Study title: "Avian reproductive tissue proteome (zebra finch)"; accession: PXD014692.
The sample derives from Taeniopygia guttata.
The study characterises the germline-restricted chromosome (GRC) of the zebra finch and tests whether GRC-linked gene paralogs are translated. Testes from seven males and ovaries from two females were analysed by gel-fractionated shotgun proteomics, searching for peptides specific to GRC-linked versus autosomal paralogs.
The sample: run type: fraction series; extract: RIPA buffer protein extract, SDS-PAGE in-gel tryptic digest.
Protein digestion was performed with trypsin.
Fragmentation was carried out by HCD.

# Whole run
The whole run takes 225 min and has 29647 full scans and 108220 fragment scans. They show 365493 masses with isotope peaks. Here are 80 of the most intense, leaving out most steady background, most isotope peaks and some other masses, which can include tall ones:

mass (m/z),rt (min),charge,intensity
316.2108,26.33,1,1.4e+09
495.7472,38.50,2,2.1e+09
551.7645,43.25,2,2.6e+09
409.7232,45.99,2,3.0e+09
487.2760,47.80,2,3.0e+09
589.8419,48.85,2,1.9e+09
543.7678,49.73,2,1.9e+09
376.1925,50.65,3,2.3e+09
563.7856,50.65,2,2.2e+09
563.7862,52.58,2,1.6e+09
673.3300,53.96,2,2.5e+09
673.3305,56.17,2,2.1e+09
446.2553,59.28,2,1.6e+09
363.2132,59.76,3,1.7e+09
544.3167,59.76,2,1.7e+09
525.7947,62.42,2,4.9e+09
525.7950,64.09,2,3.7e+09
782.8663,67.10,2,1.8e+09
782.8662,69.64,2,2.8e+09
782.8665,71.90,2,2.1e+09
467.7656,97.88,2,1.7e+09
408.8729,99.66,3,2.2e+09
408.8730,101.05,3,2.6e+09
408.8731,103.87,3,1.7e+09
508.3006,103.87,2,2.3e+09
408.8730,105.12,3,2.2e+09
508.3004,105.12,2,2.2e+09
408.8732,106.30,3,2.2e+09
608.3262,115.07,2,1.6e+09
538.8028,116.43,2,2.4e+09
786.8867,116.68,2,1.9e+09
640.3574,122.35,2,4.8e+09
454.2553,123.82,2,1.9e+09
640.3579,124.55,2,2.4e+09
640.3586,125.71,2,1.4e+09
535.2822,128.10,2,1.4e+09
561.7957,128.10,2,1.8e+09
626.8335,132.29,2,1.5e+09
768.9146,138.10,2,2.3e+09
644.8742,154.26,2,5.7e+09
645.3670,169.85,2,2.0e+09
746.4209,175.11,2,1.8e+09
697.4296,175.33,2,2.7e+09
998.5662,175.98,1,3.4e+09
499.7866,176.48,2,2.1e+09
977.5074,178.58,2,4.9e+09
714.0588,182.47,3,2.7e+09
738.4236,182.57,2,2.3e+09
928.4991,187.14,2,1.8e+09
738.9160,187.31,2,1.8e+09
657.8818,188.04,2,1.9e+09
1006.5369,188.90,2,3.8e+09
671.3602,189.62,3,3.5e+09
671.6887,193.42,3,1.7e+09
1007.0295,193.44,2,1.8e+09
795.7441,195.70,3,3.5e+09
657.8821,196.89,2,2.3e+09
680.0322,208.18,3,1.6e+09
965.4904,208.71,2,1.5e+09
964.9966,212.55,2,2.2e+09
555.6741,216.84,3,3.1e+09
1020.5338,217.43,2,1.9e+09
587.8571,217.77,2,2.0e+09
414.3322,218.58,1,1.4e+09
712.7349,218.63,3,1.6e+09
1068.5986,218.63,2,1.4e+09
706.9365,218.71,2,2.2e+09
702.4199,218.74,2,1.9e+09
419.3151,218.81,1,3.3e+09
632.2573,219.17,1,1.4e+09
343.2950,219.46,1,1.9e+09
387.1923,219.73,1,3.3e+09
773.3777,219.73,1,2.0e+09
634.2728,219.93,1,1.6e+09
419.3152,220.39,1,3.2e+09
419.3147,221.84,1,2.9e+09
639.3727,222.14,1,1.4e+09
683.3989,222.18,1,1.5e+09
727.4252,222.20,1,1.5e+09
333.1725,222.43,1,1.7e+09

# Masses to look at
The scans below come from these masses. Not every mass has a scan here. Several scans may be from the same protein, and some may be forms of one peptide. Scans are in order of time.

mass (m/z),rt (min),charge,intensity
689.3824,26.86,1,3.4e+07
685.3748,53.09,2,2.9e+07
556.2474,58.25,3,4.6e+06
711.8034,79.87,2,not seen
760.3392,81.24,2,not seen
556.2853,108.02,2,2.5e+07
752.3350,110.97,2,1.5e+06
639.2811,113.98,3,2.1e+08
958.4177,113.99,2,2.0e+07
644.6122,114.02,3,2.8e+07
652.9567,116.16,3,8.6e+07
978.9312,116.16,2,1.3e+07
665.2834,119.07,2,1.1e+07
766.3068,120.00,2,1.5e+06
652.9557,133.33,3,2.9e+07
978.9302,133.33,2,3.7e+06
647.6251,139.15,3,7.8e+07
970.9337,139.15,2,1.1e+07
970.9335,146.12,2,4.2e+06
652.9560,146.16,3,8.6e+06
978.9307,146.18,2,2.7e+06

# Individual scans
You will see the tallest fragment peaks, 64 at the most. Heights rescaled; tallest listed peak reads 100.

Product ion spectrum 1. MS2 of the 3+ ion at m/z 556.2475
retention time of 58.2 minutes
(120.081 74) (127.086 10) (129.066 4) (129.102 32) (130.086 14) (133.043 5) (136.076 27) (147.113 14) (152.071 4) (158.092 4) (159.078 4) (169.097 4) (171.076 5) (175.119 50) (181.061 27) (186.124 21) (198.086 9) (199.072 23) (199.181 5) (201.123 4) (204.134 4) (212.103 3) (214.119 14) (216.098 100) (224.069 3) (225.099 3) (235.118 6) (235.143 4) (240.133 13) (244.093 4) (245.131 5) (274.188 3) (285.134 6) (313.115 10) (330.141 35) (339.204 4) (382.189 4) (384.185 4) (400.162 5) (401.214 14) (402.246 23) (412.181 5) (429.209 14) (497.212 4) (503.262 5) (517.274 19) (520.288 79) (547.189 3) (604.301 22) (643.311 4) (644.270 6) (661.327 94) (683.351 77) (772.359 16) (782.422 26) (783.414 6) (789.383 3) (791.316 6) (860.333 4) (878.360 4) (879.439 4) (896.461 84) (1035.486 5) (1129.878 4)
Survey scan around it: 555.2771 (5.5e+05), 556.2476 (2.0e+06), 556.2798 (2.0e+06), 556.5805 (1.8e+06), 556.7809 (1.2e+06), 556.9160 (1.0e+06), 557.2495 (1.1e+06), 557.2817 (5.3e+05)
ID: FPHFDM(ox)SQGSDQVR (very strong)
Protein: Hemoglobin alpha, subunit D (HBAD, B5FXM1) (or a close relative)
Marked peaks: 175.119 [y1], 274.188 [y2], 402.246 [y3], 517.274 [y4], 604.301 [y5], 661.327 [y6], 789.383 [y7], 245.131 [b2], 382.189 [b3], 791.316 [b6], 878.360 [b7], 158.092 [y1-NH3], 643.311 [y6-H2O], 772.359 [y7-NH3], 860.333 [b7-H2O], 400.162 [internal HFD], 497.212 [internal PHFD], 120.081 [imm. F]

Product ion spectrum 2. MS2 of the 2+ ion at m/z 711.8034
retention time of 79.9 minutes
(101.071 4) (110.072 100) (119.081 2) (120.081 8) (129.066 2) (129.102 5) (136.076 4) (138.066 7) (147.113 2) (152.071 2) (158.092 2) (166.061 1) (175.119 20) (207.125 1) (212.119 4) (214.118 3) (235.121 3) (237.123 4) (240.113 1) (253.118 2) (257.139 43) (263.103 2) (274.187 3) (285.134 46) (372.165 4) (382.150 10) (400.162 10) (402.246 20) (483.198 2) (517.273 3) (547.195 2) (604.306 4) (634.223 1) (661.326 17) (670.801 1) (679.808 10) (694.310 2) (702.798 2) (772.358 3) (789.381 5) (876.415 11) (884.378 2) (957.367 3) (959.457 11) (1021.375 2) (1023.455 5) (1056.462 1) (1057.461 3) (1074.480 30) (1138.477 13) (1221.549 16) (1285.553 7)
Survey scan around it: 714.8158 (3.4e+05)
Against scan 1, this peptide measures about 244.13 Da lighter. Recurring here: that scan's y1, y2, y3, y4, y5, y6 and y7. Shifted by that mass: that scan's b6 to 547.195 (b4 here), b7 to 634.223 (b5 here).
ID: HFDM(ox)SQGSDQVR (very strong)
Protein: Hemoglobin alpha, subunit D (HBAD, B5FXM1) (or a close relative)
Marked peaks: 175.119 [y1], 274.187 [y2], 402.246 [y3], 517.273 [y4], 604.306 [y5], 661.326 [y6], 789.381 [y7], 876.415 [y8], 1023.455 [y9], 1138.477 [y10], 1285.553 [y11], 285.134 [b2], 400.162 [b3], 547.195 [b4], 634.223 [b5], 1021.375 [b9], 158.092 [y1-NH3], 772.358 [y7-NH3], 959.457 [y9-CH4SO], 1074.480 [y10-CH4SO], 1221.549 [y11-CH4SO], 382.150 [b3-H2O], 483.198 [b4-CH4SO], 957.367 [b9-CH4SO], 257.139 [a2], 372.165 [a3], 679.808 [precursor-CH4SO 2+], 702.798 [precursor-H2O 2+], 263.103 [internal FD], 101.071 [imm. Q], 110.072 [imm. H], 120.081 [imm. F]

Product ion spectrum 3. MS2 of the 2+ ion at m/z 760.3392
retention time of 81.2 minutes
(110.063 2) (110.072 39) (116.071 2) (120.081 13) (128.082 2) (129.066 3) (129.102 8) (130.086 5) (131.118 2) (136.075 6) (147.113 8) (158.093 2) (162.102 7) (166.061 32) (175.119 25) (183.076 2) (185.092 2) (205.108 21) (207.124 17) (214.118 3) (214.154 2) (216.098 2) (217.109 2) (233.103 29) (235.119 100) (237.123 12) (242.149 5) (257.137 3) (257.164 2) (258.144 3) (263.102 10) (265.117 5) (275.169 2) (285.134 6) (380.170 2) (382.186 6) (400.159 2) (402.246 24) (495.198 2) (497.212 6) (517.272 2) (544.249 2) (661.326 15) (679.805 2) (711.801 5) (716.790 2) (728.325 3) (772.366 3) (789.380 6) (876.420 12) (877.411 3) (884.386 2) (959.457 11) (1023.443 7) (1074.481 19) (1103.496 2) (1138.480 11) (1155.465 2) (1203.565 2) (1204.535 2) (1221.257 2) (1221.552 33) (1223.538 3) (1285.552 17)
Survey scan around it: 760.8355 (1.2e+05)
Compared with scan 2, the neutral mass is about 97.07 Da heavier. The peaks in common include scan 2's y3, y4, y6, y7, y8, y9, y10 and y11.
ID: PHFDM(ox)SQGSDQVR (very strong)
Protein: Hemoglobin alpha, subunit D (HBAD, B5FXM1) (or a close relative)
Marked peaks: 175.119 [y1], 402.246 [y3], 517.272 [y4], 661.326 [y6], 789.380 [y7], 876.420 [y8], 1023.443 [y9], 1138.480 [y10], 1285.552 [y11], 711.801 [y12 2+], 235.119 [b2], 382.186 [b3], 497.212 [b4], 158.093 [y1-NH3], 257.164 [y2-NH3], 772.366 [y7-NH3], 959.457 [y9-CH4SO], 1074.481 [y10-CH4SO], 1221.552 [y11-CH4SO], 679.805 [y12-CH4SO 2+], 217.109 [b2-H2O], 207.124 [a2], 216.098 [internal SQ], 257.137 [internal HF-CO], 263.102 [internal FD], 285.134 [internal HF], 400.159 [internal HFD], 110.072 [imm. H], 120.081 [imm. F]

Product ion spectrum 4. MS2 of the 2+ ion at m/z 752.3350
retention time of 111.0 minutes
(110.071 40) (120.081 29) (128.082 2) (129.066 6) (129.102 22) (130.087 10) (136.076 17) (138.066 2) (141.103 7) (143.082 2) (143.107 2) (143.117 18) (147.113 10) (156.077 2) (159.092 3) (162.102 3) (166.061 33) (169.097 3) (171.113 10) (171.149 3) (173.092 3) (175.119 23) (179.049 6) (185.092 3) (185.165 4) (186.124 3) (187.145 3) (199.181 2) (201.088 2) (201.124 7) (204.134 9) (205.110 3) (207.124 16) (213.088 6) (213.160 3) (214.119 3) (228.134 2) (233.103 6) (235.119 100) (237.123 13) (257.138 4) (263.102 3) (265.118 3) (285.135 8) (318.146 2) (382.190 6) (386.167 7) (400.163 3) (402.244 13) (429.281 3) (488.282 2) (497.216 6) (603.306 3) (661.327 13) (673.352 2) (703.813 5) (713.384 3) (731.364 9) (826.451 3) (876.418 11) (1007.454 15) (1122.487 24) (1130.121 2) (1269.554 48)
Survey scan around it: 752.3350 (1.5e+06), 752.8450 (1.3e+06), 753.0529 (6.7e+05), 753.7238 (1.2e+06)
Against scan 3, this peptide measures about 16.01 Da lighter. The peaks in common include scan 3's b2, b3, b4, y1, y3, y6 and y8. Moved by the same mass, divided by the ion's charge: that scan's y9 to 1007.454, y10 to 1122.487, y11 to 1269.554, y12 2+ to 703.813.
ID: PHFDMSQGSDQVR (very strong)
Protein: Hemoglobin alpha, subunit D (HBAD, B5FXM1) (or a close relative)
Marked peaks: 175.119 [y1], 402.244 [y3], 661.327 [y6], 876.418 [y8], 1007.454 [y9], 1122.487 [y10], 1269.554 [y11], 703.813 [y12 2+], 235.119 [b2], 382.190 [b3], 497.216 [b4], 207.124 [a2], 228.134 [internal QV], 257.138 [internal HF-CO], 263.102 [internal FD], 285.135 [internal HF], 400.163 [internal HFD], 110.071 [imm. H], 120.081 [imm. F]

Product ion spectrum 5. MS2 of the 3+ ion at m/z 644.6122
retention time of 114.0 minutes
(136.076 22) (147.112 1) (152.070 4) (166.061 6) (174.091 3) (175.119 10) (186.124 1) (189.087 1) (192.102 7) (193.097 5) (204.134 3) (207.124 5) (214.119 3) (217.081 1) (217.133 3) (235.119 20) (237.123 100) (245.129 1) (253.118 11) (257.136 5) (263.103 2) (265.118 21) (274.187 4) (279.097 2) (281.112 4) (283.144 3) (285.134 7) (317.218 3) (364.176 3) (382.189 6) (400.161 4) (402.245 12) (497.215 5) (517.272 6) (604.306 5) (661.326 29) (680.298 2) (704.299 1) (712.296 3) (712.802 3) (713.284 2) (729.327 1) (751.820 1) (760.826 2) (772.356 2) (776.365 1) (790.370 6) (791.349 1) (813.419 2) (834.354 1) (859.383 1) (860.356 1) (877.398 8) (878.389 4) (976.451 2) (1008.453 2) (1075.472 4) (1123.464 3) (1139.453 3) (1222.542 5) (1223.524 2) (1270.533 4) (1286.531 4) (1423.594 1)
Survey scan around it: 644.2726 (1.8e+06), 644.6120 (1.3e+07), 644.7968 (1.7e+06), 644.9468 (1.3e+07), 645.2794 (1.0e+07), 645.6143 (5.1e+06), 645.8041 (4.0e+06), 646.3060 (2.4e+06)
Against scan 1, the neutral mass is about 265.09 Da heavier. Shared peaks include scan 1's y1, y2, y3, y4, y5 and y6.
ID: TYFPH(ox)FDMSQ(deam)GSDQVR (weak); TYFPHFDM(ox)SQ(deam)GSDQVR (very weak); TYFP(ox)HFDMSQ(deam)GSDQVR (very weak)
Protein: Hemoglobin alpha, subunit D (HBAD, B5FXM1) (or a close relative)
Marked peaks, assuming the first: 175.119 [y1], 274.187 [y2], 402.245 [y3], 517.272 [y4], 604.306 [y5], 661.326 [y6], 790.370 [y7], 877.398 [y8], 1008.453 [y9], 1123.464 [y10], 1270.533 [y11], 1423.594 [y12], 712.296 [y12 2+], 760.826 [y13 2+], 834.354 [y14 2+], 265.118 [b2], 772.356 [y7-H2O], 859.383 [y8-H2O], 751.820 [y13-H2O 2+], 791.349 [b6-H2O], 237.123 [a2], 189.087 [internal SQ(deam)-CO], 217.081 [internal SQ(deam)], 217.133 [internal FP-CO], 245.129 [internal FP], 263.103 [internal FD], 136.076 [imm. Y], 712.802 [y12 2+ iso1]

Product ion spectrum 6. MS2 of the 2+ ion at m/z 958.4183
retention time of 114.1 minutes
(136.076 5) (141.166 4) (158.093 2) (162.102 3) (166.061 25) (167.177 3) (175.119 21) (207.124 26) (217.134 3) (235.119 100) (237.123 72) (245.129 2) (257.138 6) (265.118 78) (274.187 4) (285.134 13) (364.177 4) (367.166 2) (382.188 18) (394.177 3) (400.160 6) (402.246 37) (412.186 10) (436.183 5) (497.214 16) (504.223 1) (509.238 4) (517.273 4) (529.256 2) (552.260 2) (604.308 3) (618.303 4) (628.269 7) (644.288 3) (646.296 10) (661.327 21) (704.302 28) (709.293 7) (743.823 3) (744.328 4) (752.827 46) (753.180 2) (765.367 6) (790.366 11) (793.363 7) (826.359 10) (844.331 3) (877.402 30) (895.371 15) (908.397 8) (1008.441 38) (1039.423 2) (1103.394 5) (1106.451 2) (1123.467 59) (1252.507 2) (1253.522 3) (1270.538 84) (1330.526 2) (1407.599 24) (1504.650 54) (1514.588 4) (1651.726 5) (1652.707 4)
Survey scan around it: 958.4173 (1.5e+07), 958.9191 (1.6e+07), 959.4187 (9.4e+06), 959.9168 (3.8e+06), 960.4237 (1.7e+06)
Relative to scan 4, this peptide measures about 412.17 Da heavier. The peaks in common include scan 4's y1, y3 and y6.
ID: TYFPHFDMSQ(deam)GSDQVR (very strong)
Protein: Hemoglobin alpha, subunit D (HBAD, B5FXM1) (or a close relative)
Marked peaks: 175.119 [y1], 274.187 [y2], 402.246 [y3], 517.273 [y4], 604.308 [y5], 661.327 [y6], 790.366 [y7], 877.402 [y8], 1008.441 [y9], 1123.467 [y10], 1270.538 [y11], 1407.599 [y12], 704.302 [y12 2+], 1504.650 [y13], 752.827 [y13 2+], 1651.726 [y14], 826.359 [y14 2+], 265.118 [b2], 412.186 [b3], 509.238 [b4], 646.296 [b5], 793.363 [b6], 908.397 [b7], 1514.588 [b13], 158.093 [y1-NH3], 1106.451 [y10-NH3], 743.823 [y13-H2O 2+], 394.177 [b3-H2O], 237.123 [a2], 618.303 [a5], 765.367 [a6], 207.124 [internal PH-CO], 217.134 [internal FP-CO], 235.119 [internal PH], 245.129 [internal FP], 257.138 [internal HF-CO], 285.134 [internal HF], 382.188 [internal FPH], 400.160 [internal HFD], 497.214 [internal PHFD], 529.256 [internal FPHF], 136.076 [imm. Y], 744.328 [y13-H2O 2+ iso1]

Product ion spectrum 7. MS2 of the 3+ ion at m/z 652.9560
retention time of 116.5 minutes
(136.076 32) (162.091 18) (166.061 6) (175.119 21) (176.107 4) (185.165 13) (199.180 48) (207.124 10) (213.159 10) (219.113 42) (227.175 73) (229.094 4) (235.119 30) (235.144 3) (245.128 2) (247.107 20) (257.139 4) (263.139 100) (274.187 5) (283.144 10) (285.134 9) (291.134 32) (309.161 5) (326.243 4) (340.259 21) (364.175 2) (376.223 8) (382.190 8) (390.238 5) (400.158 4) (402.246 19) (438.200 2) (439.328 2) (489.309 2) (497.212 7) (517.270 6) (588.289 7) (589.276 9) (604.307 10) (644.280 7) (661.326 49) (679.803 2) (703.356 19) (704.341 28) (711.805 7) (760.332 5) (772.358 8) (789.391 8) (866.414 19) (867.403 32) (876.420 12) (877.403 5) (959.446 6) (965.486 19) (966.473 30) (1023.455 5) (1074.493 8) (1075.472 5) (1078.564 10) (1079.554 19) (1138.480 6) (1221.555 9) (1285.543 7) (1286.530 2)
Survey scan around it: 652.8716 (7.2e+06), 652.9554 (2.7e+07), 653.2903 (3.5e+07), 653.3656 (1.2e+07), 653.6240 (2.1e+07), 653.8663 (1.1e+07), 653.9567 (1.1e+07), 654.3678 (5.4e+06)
Against scan 1, this peptide measures about 290.13 Da heavier. The peaks in common include scan 1's y1, y2, y3, y4, y5, y6 and y7.
ID: (+26)-TYFPHFDM(ox)SQGSDQVR (strong)
Protein: Hemoglobin alpha, subunit D (HBAD, B5FXM1) (or a close relative)
Marked peaks: 175.119 [y1], 274.187 [y2], 402.246 [y3], 517.270 [y4], 604.307 [y5], 661.326 [y6], 789.391 [y7], 876.420 [y8], 1023.455 [y9], 1138.480 [y10], 1285.543 [y11], 711.805 [y12 2+], 760.332 [y13 2+], 291.134 [b2], 438.200 [b3], 772.358 [y7-NH3], 1221.555 [y11-CH4SO], 679.803 [y12-CH4SO 2+], 263.139 [a2], 382.190 [internal FPH], 400.158 [internal HFD], 497.212 [internal PHFD], 136.076 [imm. Y]

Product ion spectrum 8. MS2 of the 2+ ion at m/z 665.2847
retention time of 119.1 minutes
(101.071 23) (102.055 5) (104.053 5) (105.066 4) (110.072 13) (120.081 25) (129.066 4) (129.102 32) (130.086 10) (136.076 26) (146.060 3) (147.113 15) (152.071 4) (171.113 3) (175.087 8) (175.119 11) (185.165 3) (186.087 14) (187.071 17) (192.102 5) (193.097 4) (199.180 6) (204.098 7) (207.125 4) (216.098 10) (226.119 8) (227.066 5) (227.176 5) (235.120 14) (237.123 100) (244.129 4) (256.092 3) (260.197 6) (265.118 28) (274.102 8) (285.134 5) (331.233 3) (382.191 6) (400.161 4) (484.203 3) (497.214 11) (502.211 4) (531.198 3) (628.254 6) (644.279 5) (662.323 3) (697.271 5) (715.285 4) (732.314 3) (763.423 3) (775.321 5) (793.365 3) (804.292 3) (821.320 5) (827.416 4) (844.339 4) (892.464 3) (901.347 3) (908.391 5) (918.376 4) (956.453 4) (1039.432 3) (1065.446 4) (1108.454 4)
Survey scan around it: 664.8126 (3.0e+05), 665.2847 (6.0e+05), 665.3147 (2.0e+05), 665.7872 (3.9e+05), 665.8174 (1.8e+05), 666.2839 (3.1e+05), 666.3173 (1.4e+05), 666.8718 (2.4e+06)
Compared with scan 6, this peptide measures about 586.27 Da lighter. Shared peaks include scan 6's b2, b6 and b7. Moved by the same mass: that scan's y7 to 204.098 (y2 here), y12 to 821.320 (y7 here), y13 to 918.376 (y8 here), y14 to 1065.446 (y9 here).
ID: TYFPHFDMSQG (very strong)
Protein: Hemoglobin alpha, subunit D (HBAD, B5FXM1) (or a close relative)
Marked peaks: 204.098 [y2], 821.320 [y7], 918.376 [y8], 1065.446 [y9], 265.118 [b2], 793.365 [b6], 908.391 [b7], 1039.432 [b8], 186.087 [y2-H2O], 187.071 [y2-NH3], 274.102 [y3-NH3], 804.292 [y7-NH3], 901.347 [y8-NH3], 1108.454 [b9-H2O], 237.123 [a2], 207.125 [internal PH-CO], 216.098 [internal SQ], 235.120 [internal PH], 285.134 [internal HF], 400.161 [internal HFD], 497.214 [internal PHFD], 531.198 [internal HFDM], 628.254 [internal PHFDM], 715.285 [internal PHFDMS], 101.071 [imm. Q], 104.053 [imm. M], 110.072 [imm. H], 120.081 [imm. F], 136.076 [imm. Y]

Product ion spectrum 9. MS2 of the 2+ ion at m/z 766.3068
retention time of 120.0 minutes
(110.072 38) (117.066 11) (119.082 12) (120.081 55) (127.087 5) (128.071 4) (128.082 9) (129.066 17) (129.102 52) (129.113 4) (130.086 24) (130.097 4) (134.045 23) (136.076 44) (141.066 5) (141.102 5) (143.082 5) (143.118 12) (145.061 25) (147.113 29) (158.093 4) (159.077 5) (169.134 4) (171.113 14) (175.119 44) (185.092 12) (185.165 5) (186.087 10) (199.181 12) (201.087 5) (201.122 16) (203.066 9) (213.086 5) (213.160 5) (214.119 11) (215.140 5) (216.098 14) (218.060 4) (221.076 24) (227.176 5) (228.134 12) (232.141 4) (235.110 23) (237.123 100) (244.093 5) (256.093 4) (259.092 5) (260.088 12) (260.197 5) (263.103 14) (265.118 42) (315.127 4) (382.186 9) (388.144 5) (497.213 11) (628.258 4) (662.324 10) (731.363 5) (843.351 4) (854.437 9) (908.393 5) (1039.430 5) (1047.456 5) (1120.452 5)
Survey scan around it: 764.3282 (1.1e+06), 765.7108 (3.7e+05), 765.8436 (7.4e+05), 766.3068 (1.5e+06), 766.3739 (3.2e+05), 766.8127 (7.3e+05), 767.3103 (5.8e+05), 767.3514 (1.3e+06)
Against scan 8, this peptide measures about 202.04 Da heavier. Shared peaks include scan 8's b2, b7 and b8.
ID: TYFPHFDMSQGSD (very strong)
Protein: Hemoglobin alpha, subunit D (HBAD, B5FXM1) (or a close relative)
Marked peaks: 134.045 [y1], 221.076 [y2], 1120.452 [y10], 265.118 [b2], 908.393 [b7], 1039.430 [b8], 203.066 [y2-H2O], 260.088 [y3-H2O], 388.144 [y4-H2O], 237.123 [a2], 117.066 [internal GS-CO], 145.061 [internal GS], 158.093 [internal QG-CO], 186.087 [internal QG], 216.098 [internal SQ], 235.110 [internal FD-CO], 263.103 [internal FD], 382.186 [internal FPH], 497.213 [internal PHFD], 628.258 [internal PHFDM], 110.072 [imm. H], 120.081 [imm. F], 136.076 [imm. Y]

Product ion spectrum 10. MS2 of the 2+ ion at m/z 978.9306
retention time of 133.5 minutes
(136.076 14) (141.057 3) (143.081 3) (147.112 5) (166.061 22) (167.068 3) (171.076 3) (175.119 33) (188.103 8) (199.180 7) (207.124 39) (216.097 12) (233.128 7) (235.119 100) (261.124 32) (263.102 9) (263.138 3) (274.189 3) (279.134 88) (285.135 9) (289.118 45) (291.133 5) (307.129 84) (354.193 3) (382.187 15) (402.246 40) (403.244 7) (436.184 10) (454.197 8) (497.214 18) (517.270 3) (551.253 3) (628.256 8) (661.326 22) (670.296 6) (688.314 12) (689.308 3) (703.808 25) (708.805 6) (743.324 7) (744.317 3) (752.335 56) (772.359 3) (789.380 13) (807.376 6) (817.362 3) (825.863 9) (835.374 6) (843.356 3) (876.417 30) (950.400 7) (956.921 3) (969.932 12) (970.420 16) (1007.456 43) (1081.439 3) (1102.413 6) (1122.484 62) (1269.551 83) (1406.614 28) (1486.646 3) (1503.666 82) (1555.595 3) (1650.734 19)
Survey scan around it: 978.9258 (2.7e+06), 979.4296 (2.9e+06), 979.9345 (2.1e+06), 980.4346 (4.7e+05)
Against scan 6, the neutral mass is about 41.02 Da heavier. Recurring here: scan 6's y1, y2, y3, y4 and y6.
ID: (ac)-TYFPHFDMSQGSDQVR (strong)
Protein: Hemoglobin alpha, subunit D (HBAD, B5FXM1) (or a close relative)
Marked peaks: 175.119 [y1], 274.189 [y2], 402.246 [y3], 517.270 [y4], 661.326 [y6], 789.380 [y7], 876.417 [y8], 1007.456 [y9], 1122.484 [y10], 1269.551 [y11], 1406.614 [y12], 703.808 [y12 2+], 1503.666 [y13], 752.335 [y13 2+], 1650.734 [y14], 825.863 [y14 2+], 307.129 [b2], 454.197 [b3], 551.253 [b4], 688.314 [b5], 835.374 [b6], 950.400 [b7], 1081.439 [b8], 772.359 [y7-NH3], 1486.646 [y13-NH3], 743.324 [y13-H2O 2+], 289.118 [b2-H2O], 436.184 [b3-H2O], 670.296 [b5-H2O], 817.362 [b6-H2O], 279.134 [a2], 969.932 [precursor-H2O 2+], 970.420 [precursor-NH3 2+], 188.103 [internal SQ-CO], 207.124 [internal PH-CO], 216.097 [internal SQ], 235.119 [internal PH], 263.102 [internal FD], 285.135 [internal HF], 382.187 [internal FPH], 497.214 [internal PHFD], 628.256 [internal PHFDM], 136.076 [imm. Y]

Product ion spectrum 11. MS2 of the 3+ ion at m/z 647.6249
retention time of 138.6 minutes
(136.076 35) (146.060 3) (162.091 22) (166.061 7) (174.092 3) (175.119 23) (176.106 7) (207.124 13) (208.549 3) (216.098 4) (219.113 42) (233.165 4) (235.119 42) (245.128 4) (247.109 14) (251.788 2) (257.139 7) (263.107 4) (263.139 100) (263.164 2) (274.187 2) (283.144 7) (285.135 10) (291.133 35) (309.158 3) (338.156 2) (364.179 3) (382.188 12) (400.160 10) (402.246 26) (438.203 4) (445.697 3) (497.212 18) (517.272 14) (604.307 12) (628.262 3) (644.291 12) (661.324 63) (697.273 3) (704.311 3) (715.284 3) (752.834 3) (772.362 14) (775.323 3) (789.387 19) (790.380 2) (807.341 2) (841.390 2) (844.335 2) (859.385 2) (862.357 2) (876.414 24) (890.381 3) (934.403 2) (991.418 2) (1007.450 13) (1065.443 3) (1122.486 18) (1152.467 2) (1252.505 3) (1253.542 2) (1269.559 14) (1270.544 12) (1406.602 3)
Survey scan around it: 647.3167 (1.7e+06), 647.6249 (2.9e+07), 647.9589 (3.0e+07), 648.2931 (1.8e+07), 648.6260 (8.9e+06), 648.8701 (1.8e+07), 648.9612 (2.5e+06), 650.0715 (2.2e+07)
Relative to scan 7, this peptide measures about 15.99 Da lighter. Shared peaks include scan 7's y1, y2, y3, y4, y5, y6, y7 and y8. Shifted by that mass: that scan's y9 to 1007.450, y10 to 1122.486, y11 to 1269.559.
ID: (+26)-TYFPHFDMSQGSDQVR (strong)
Protein: Hemoglobin alpha, subunit D (HBAD, B5FXM1) (or a close relative)
Marked peaks: 175.119 [y1], 274.187 [y2], 402.246 [y3], 517.272 [y4], 604.307 [y5], 661.324 [y6], 789.387 [y7], 876.414 [y8], 1007.450 [y9], 1122.486 [y10], 1269.559 [y11], 1406.602 [y12], 291.133 [b2], 438.203 [b3], 934.403 [b7], 1065.443 [b8], 1152.467 [b9], 644.291 [y6-NH3], 772.362 [y7-NH3], 859.385 [y8-NH3], 1252.505 [y11-NH3], 263.139 [a2], 207.124 [internal PH-CO], 216.098 [internal SQ], 235.119 [internal PH], 245.128 [internal FP], 257.139 [internal HF-CO], 285.135 [internal HF], 382.188 [internal FPH], 400.160 [internal HFD], 497.212 [internal PHFD], 715.284 [internal PHFDMS], 136.076 [imm. Y]

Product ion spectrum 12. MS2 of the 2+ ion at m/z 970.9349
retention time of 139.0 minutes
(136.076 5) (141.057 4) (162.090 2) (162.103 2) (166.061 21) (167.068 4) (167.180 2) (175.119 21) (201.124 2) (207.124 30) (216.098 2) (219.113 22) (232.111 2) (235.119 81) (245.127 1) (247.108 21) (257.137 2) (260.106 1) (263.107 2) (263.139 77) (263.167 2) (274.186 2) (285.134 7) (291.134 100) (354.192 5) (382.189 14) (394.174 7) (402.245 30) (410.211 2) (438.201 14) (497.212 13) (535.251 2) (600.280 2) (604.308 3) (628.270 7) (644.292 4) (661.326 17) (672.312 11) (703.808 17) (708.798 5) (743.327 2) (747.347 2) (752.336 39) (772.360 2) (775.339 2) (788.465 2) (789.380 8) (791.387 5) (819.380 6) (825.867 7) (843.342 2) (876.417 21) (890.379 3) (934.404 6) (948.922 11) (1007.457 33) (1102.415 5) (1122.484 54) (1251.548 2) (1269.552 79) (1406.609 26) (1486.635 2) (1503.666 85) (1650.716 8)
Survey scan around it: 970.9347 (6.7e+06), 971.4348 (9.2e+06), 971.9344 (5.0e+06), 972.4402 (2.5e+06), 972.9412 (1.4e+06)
The same neutral mass as scan 11, at another charge and at about the same time. Recurring here: that scan's y5, y6, y7, y8, y9, y10, y11 and y12.
ID: (+26)-TYFPHFDMSQGSDQVR (strong)
Protein: Hemoglobin alpha, subunit D (HBAD, B5FXM1) (or a close relative)
Marked peaks: 175.119 [y1], 274.186 [y2], 402.245 [y3], 604.308 [y5], 661.326 [y6], 789.380 [y7], 876.417 [y8], 1007.457 [y9], 1122.484 [y10], 1269.552 [y11], 1406.609 [y12], 703.808 [y12 2+], 1503.666 [y13], 752.336 [y13 2+], 1650.716 [y14], 825.867 [y14 2+], 291.134 [b2], 438.201 [b3], 535.251 [b4], 672.312 [b5], 819.380 [b6], 934.404 [b7], 644.292 [y6-NH3], 772.360 [y7-NH3], 1251.548 [y11-H2O], 1486.635 [y13-NH3], 743.327 [y13-H2O 2+], 263.139 [a2], 410.211 [a3], 791.387 [a6], 207.124 [internal PH-CO], 216.098 [internal SQ], 235.119 [internal PH], 245.127 [internal FP], 285.134 [internal HF], 382.189 [internal FPH], 497.212 [internal PHFD], 136.076 [imm. Y]

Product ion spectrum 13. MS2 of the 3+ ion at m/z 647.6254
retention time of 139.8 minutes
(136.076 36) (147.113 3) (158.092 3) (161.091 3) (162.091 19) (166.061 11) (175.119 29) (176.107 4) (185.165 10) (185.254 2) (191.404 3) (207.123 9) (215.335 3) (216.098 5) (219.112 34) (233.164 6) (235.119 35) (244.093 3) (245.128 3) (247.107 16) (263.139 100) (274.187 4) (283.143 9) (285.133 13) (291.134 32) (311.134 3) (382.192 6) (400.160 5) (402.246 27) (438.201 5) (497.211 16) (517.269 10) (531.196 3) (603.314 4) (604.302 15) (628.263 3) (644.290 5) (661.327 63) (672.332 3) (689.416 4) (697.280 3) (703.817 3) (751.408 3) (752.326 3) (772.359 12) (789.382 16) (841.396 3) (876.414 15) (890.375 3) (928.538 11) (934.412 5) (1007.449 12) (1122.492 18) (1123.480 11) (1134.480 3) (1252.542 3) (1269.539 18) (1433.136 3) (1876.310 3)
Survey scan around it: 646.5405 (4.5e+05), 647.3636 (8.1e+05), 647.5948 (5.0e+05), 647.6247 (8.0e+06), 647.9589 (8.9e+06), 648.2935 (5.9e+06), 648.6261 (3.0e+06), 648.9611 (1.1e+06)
The same neutral mass as scan 12, in a different charge state. Shared peaks include that scan's y6, y7, y8, y9, y10, y11, y12 2+ and y13 2+.
ID: (+26)-TYFPHFDMSQGSDQVR (strong)
Protein: Hemoglobin alpha, subunit D (HBAD, B5FXM1) (or a close relative)
Marked peaks: 175.119 [y1], 274.187 [y2], 402.246 [y3], 517.269 [y4], 604.302 [y5], 661.327 [y6], 789.382 [y7], 876.414 [y8], 1007.449 [y9], 1122.492 [y10], 1269.539 [y11], 703.817 [y12 2+], 752.326 [y13 2+], 291.134 [b2], 438.201 [b3], 934.412 [b7], 158.092 [y1-NH3], 644.290 [y6-NH3], 772.359 [y7-NH3], 1252.542 [y11-NH3], 1134.480 [b9-H2O], 263.139 [a2], 207.123 [internal PH-CO], 216.098 [internal SQ], 235.119 [internal PH], 244.093 [internal DQ], 245.128 [internal FP], 285.133 [internal HF], 400.160 [internal HFD], 497.211 [internal PHFD], 136.076 [imm. Y]

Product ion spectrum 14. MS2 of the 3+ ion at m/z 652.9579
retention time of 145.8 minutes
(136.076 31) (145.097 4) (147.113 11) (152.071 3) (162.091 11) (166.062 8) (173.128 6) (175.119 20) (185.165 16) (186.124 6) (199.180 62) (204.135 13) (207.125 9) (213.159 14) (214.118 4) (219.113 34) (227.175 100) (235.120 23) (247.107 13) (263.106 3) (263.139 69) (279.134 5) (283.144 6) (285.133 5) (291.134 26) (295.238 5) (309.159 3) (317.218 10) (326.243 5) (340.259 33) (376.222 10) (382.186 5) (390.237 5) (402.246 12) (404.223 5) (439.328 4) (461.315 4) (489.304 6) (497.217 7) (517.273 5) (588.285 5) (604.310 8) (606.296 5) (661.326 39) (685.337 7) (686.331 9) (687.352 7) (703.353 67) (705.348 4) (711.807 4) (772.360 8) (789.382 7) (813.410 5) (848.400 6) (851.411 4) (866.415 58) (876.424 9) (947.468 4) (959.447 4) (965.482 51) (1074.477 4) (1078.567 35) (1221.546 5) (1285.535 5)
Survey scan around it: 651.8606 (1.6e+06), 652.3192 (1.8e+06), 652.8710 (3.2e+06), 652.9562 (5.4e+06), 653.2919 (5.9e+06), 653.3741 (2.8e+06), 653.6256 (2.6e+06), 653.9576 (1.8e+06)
Same precursor as scan 7, but 29 min later. The peaks in common include that scan's y1, y3, y4, y5, y6, y7, y8 and y12 2+.
ID: (+26)-TYFPHFDM(ox)SQGSDQVR (strong)
Protein: Hemoglobin alpha, subunit D (HBAD, B5FXM1) (or a close relative)
Marked peaks: 175.119 [y1], 402.246 [y3], 517.273 [y4], 604.310 [y5], 661.326 [y6], 789.382 [y7], 876.424 [y8], 711.807 [y12 2+], 291.134 [b2], 772.360 [y7-NH3], 1074.477 [y10-CH4SO], 1221.546 [y11-CH4SO], 263.139 [a2], 382.186 [internal FPH], 497.217 [internal PHFD], 136.076 [imm. Y]

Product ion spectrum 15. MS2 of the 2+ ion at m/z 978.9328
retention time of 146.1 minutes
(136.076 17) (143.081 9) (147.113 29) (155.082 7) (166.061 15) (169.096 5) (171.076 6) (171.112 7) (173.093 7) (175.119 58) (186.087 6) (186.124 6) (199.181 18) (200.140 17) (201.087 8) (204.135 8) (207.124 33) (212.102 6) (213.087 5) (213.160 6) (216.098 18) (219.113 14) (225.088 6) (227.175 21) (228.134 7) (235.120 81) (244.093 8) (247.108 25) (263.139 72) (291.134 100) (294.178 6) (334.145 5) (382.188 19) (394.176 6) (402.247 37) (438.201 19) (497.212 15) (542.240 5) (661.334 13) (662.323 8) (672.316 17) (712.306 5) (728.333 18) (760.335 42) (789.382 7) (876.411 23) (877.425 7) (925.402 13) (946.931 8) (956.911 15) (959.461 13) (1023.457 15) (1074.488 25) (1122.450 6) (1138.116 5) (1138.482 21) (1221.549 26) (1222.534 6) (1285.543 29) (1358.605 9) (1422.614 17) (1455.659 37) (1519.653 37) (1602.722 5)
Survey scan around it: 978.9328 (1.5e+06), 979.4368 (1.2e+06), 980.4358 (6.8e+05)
The same neutral mass as scan 14, in a different charge state and at about the same time. Recurring here: scan 14's b2, y1, y3, y6, y7 and y8.
ID: (+26)-TYFPHFDM(ox)SQGSDQVR (strong)
Protein: Hemoglobin alpha, subunit D (HBAD, B5FXM1) (or a close relative)
Marked peaks: 175.119 [y1], 402.247 [y3], 661.334 [y6], 789.382 [y7], 876.411 [y8], 1023.457 [y9], 1138.482 [y10], 1285.543 [y11], 1422.614 [y12], 1519.653 [y13], 760.335 [y13 2+], 291.134 [b2], 438.201 [b3], 672.316 [b5], 959.461 [y9-CH4SO], 1074.488 [y10-CH4SO], 1221.549 [y11-CH4SO], 1358.605 [y12-CH4SO], 1455.659 [y13-CH4SO], 728.333 [y13-CH4SO 2+], 263.139 [a2], 946.931 [precursor-CH4SO 2+], 186.087 [internal QG], 200.140 [internal QV-CO], 207.124 [internal PH-CO], 216.098 [internal SQ], 228.134 [internal QV], 235.120 [internal PH], 244.093 [internal DQ], 382.188 [internal FPH], 497.212 [internal PHFD], 136.076 [imm. Y]

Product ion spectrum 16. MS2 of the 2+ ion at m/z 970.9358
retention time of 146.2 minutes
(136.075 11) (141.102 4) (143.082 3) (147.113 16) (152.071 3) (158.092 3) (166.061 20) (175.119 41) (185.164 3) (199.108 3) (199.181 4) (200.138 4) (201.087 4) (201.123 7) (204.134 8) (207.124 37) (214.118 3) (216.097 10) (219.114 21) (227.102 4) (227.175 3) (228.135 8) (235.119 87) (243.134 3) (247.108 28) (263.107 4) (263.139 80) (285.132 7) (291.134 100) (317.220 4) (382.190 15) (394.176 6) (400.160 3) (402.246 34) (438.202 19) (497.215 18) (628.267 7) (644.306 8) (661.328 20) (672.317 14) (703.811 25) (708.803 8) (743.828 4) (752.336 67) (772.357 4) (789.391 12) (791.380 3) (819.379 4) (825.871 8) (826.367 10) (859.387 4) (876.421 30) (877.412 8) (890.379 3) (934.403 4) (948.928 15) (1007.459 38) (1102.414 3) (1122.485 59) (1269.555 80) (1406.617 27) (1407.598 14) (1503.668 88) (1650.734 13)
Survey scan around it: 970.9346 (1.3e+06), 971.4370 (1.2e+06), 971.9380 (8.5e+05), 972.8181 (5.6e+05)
Same precursor as scan 12, but 7 min later. Recurring here: that scan's y10, y11, y12, y12 2+, y13, y13 2+, y14 and y14 2+.
ID: (+26)-TYFPHFDMSQGSDQVR (moderate)
Protein: Hemoglobin alpha, subunit D (HBAD, B5FXM1) (or a close relative), if the peptide is right
Marked peaks: 175.119 [y1], 402.246 [y3], 661.328 [y6], 789.391 [y7], 876.421 [y8], 1007.459 [y9], 1122.485 [y10], 1269.555 [y11], 1406.617 [y12], 703.811 [y12 2+], 1503.668 [y13], 752.336 [y13 2+], 1650.734 [y14], 825.871 [y14 2+], 291.134 [b2], 438.202 [b3], 672.317 [b5], 819.379 [b6], 934.403 [b7], 158.092 [y1-NH3], 644.306 [y6-NH3], 772.357 [y7-NH3], 859.387 [y8-NH3], 743.828 [y13-NH3 2+], 263.139 [a2], 200.138 [internal QV-CO], 207.124 [internal PH-CO], 216.097 [internal SQ], 228.135 [internal QV], 235.119 [internal PH], 382.190 [internal FPH], 400.160 [internal HFD], 497.215 [internal PHFD], 136.075 [imm. Y], 826.367 [y14 2+ iso1]

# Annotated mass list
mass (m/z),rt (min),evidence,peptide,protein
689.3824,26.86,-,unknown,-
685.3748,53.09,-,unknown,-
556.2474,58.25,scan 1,FPHFDM(ox)SQGSDQVR,HBAD (or a close relative)
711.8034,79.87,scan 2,HFDM(ox)SQGSDQVR,HBAD (or a close relative)
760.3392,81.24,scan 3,PHFDM(ox)SQGSDQVR,HBAD (or a close relative)
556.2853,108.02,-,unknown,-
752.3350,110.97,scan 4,PHFDMSQGSDQVR,HBAD (or a close relative)
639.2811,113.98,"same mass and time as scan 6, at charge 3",TYFPHFDMSQ(deam)GSDQVR,HBAD (or a close relative)
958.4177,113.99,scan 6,TYFPHFDMSQ(deam)GSDQVR,HBAD (or a close relative)
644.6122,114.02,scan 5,TYFPH(ox)FDMSQ(deam)GSDQVR (site uncertain),HBAD (or a close relative)
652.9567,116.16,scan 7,(+26)-TYFPHFDM(ox)SQGSDQVR,HBAD (or a close relative)
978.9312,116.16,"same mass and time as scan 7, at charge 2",(+26)-TYFPHFDM(ox)SQGSDQVR,HBAD (or a close relative)
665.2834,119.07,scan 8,TYFPHFDMSQG,HBAD (or a close relative)
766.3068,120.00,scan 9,TYFPHFDMSQGSD,HBAD (or a close relative)
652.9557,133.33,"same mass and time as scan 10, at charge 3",(ac)-TYFPHFDMSQGSDQVR,HBAD (or a close relative)
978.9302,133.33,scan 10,(ac)-TYFPHFDMSQGSDQVR,HBAD (or a close relative)
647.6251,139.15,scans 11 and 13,(+26)-TYFPHFDMSQGSDQVR,HBAD (or a close relative)
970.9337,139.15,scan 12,(+26)-TYFPHFDMSQGSDQVR,HBAD (or a close relative)
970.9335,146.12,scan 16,(+26)-TYFPHFDMSQGSDQVR (uncertain),"HBAD (or a close relative), if the peptide is right"
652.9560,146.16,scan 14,(+26)-TYFPHFDM(ox)SQGSDQVR,HBAD (or a close relative)
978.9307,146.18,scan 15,(+26)-TYFPHFDM(ox)SQGSDQVR,HBAD (or a close relative)

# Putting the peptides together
- Scans 1, 2, 3, 4, 5, 6, 7, 8, 9, 10, 11, 12, 13, 14 and 15: 6 peptides of Hemoglobin alpha, subunit D (HBAD, B5FXM1). These scans cover residues 41-56 of its 141 residues. Scan 16 may belong here too.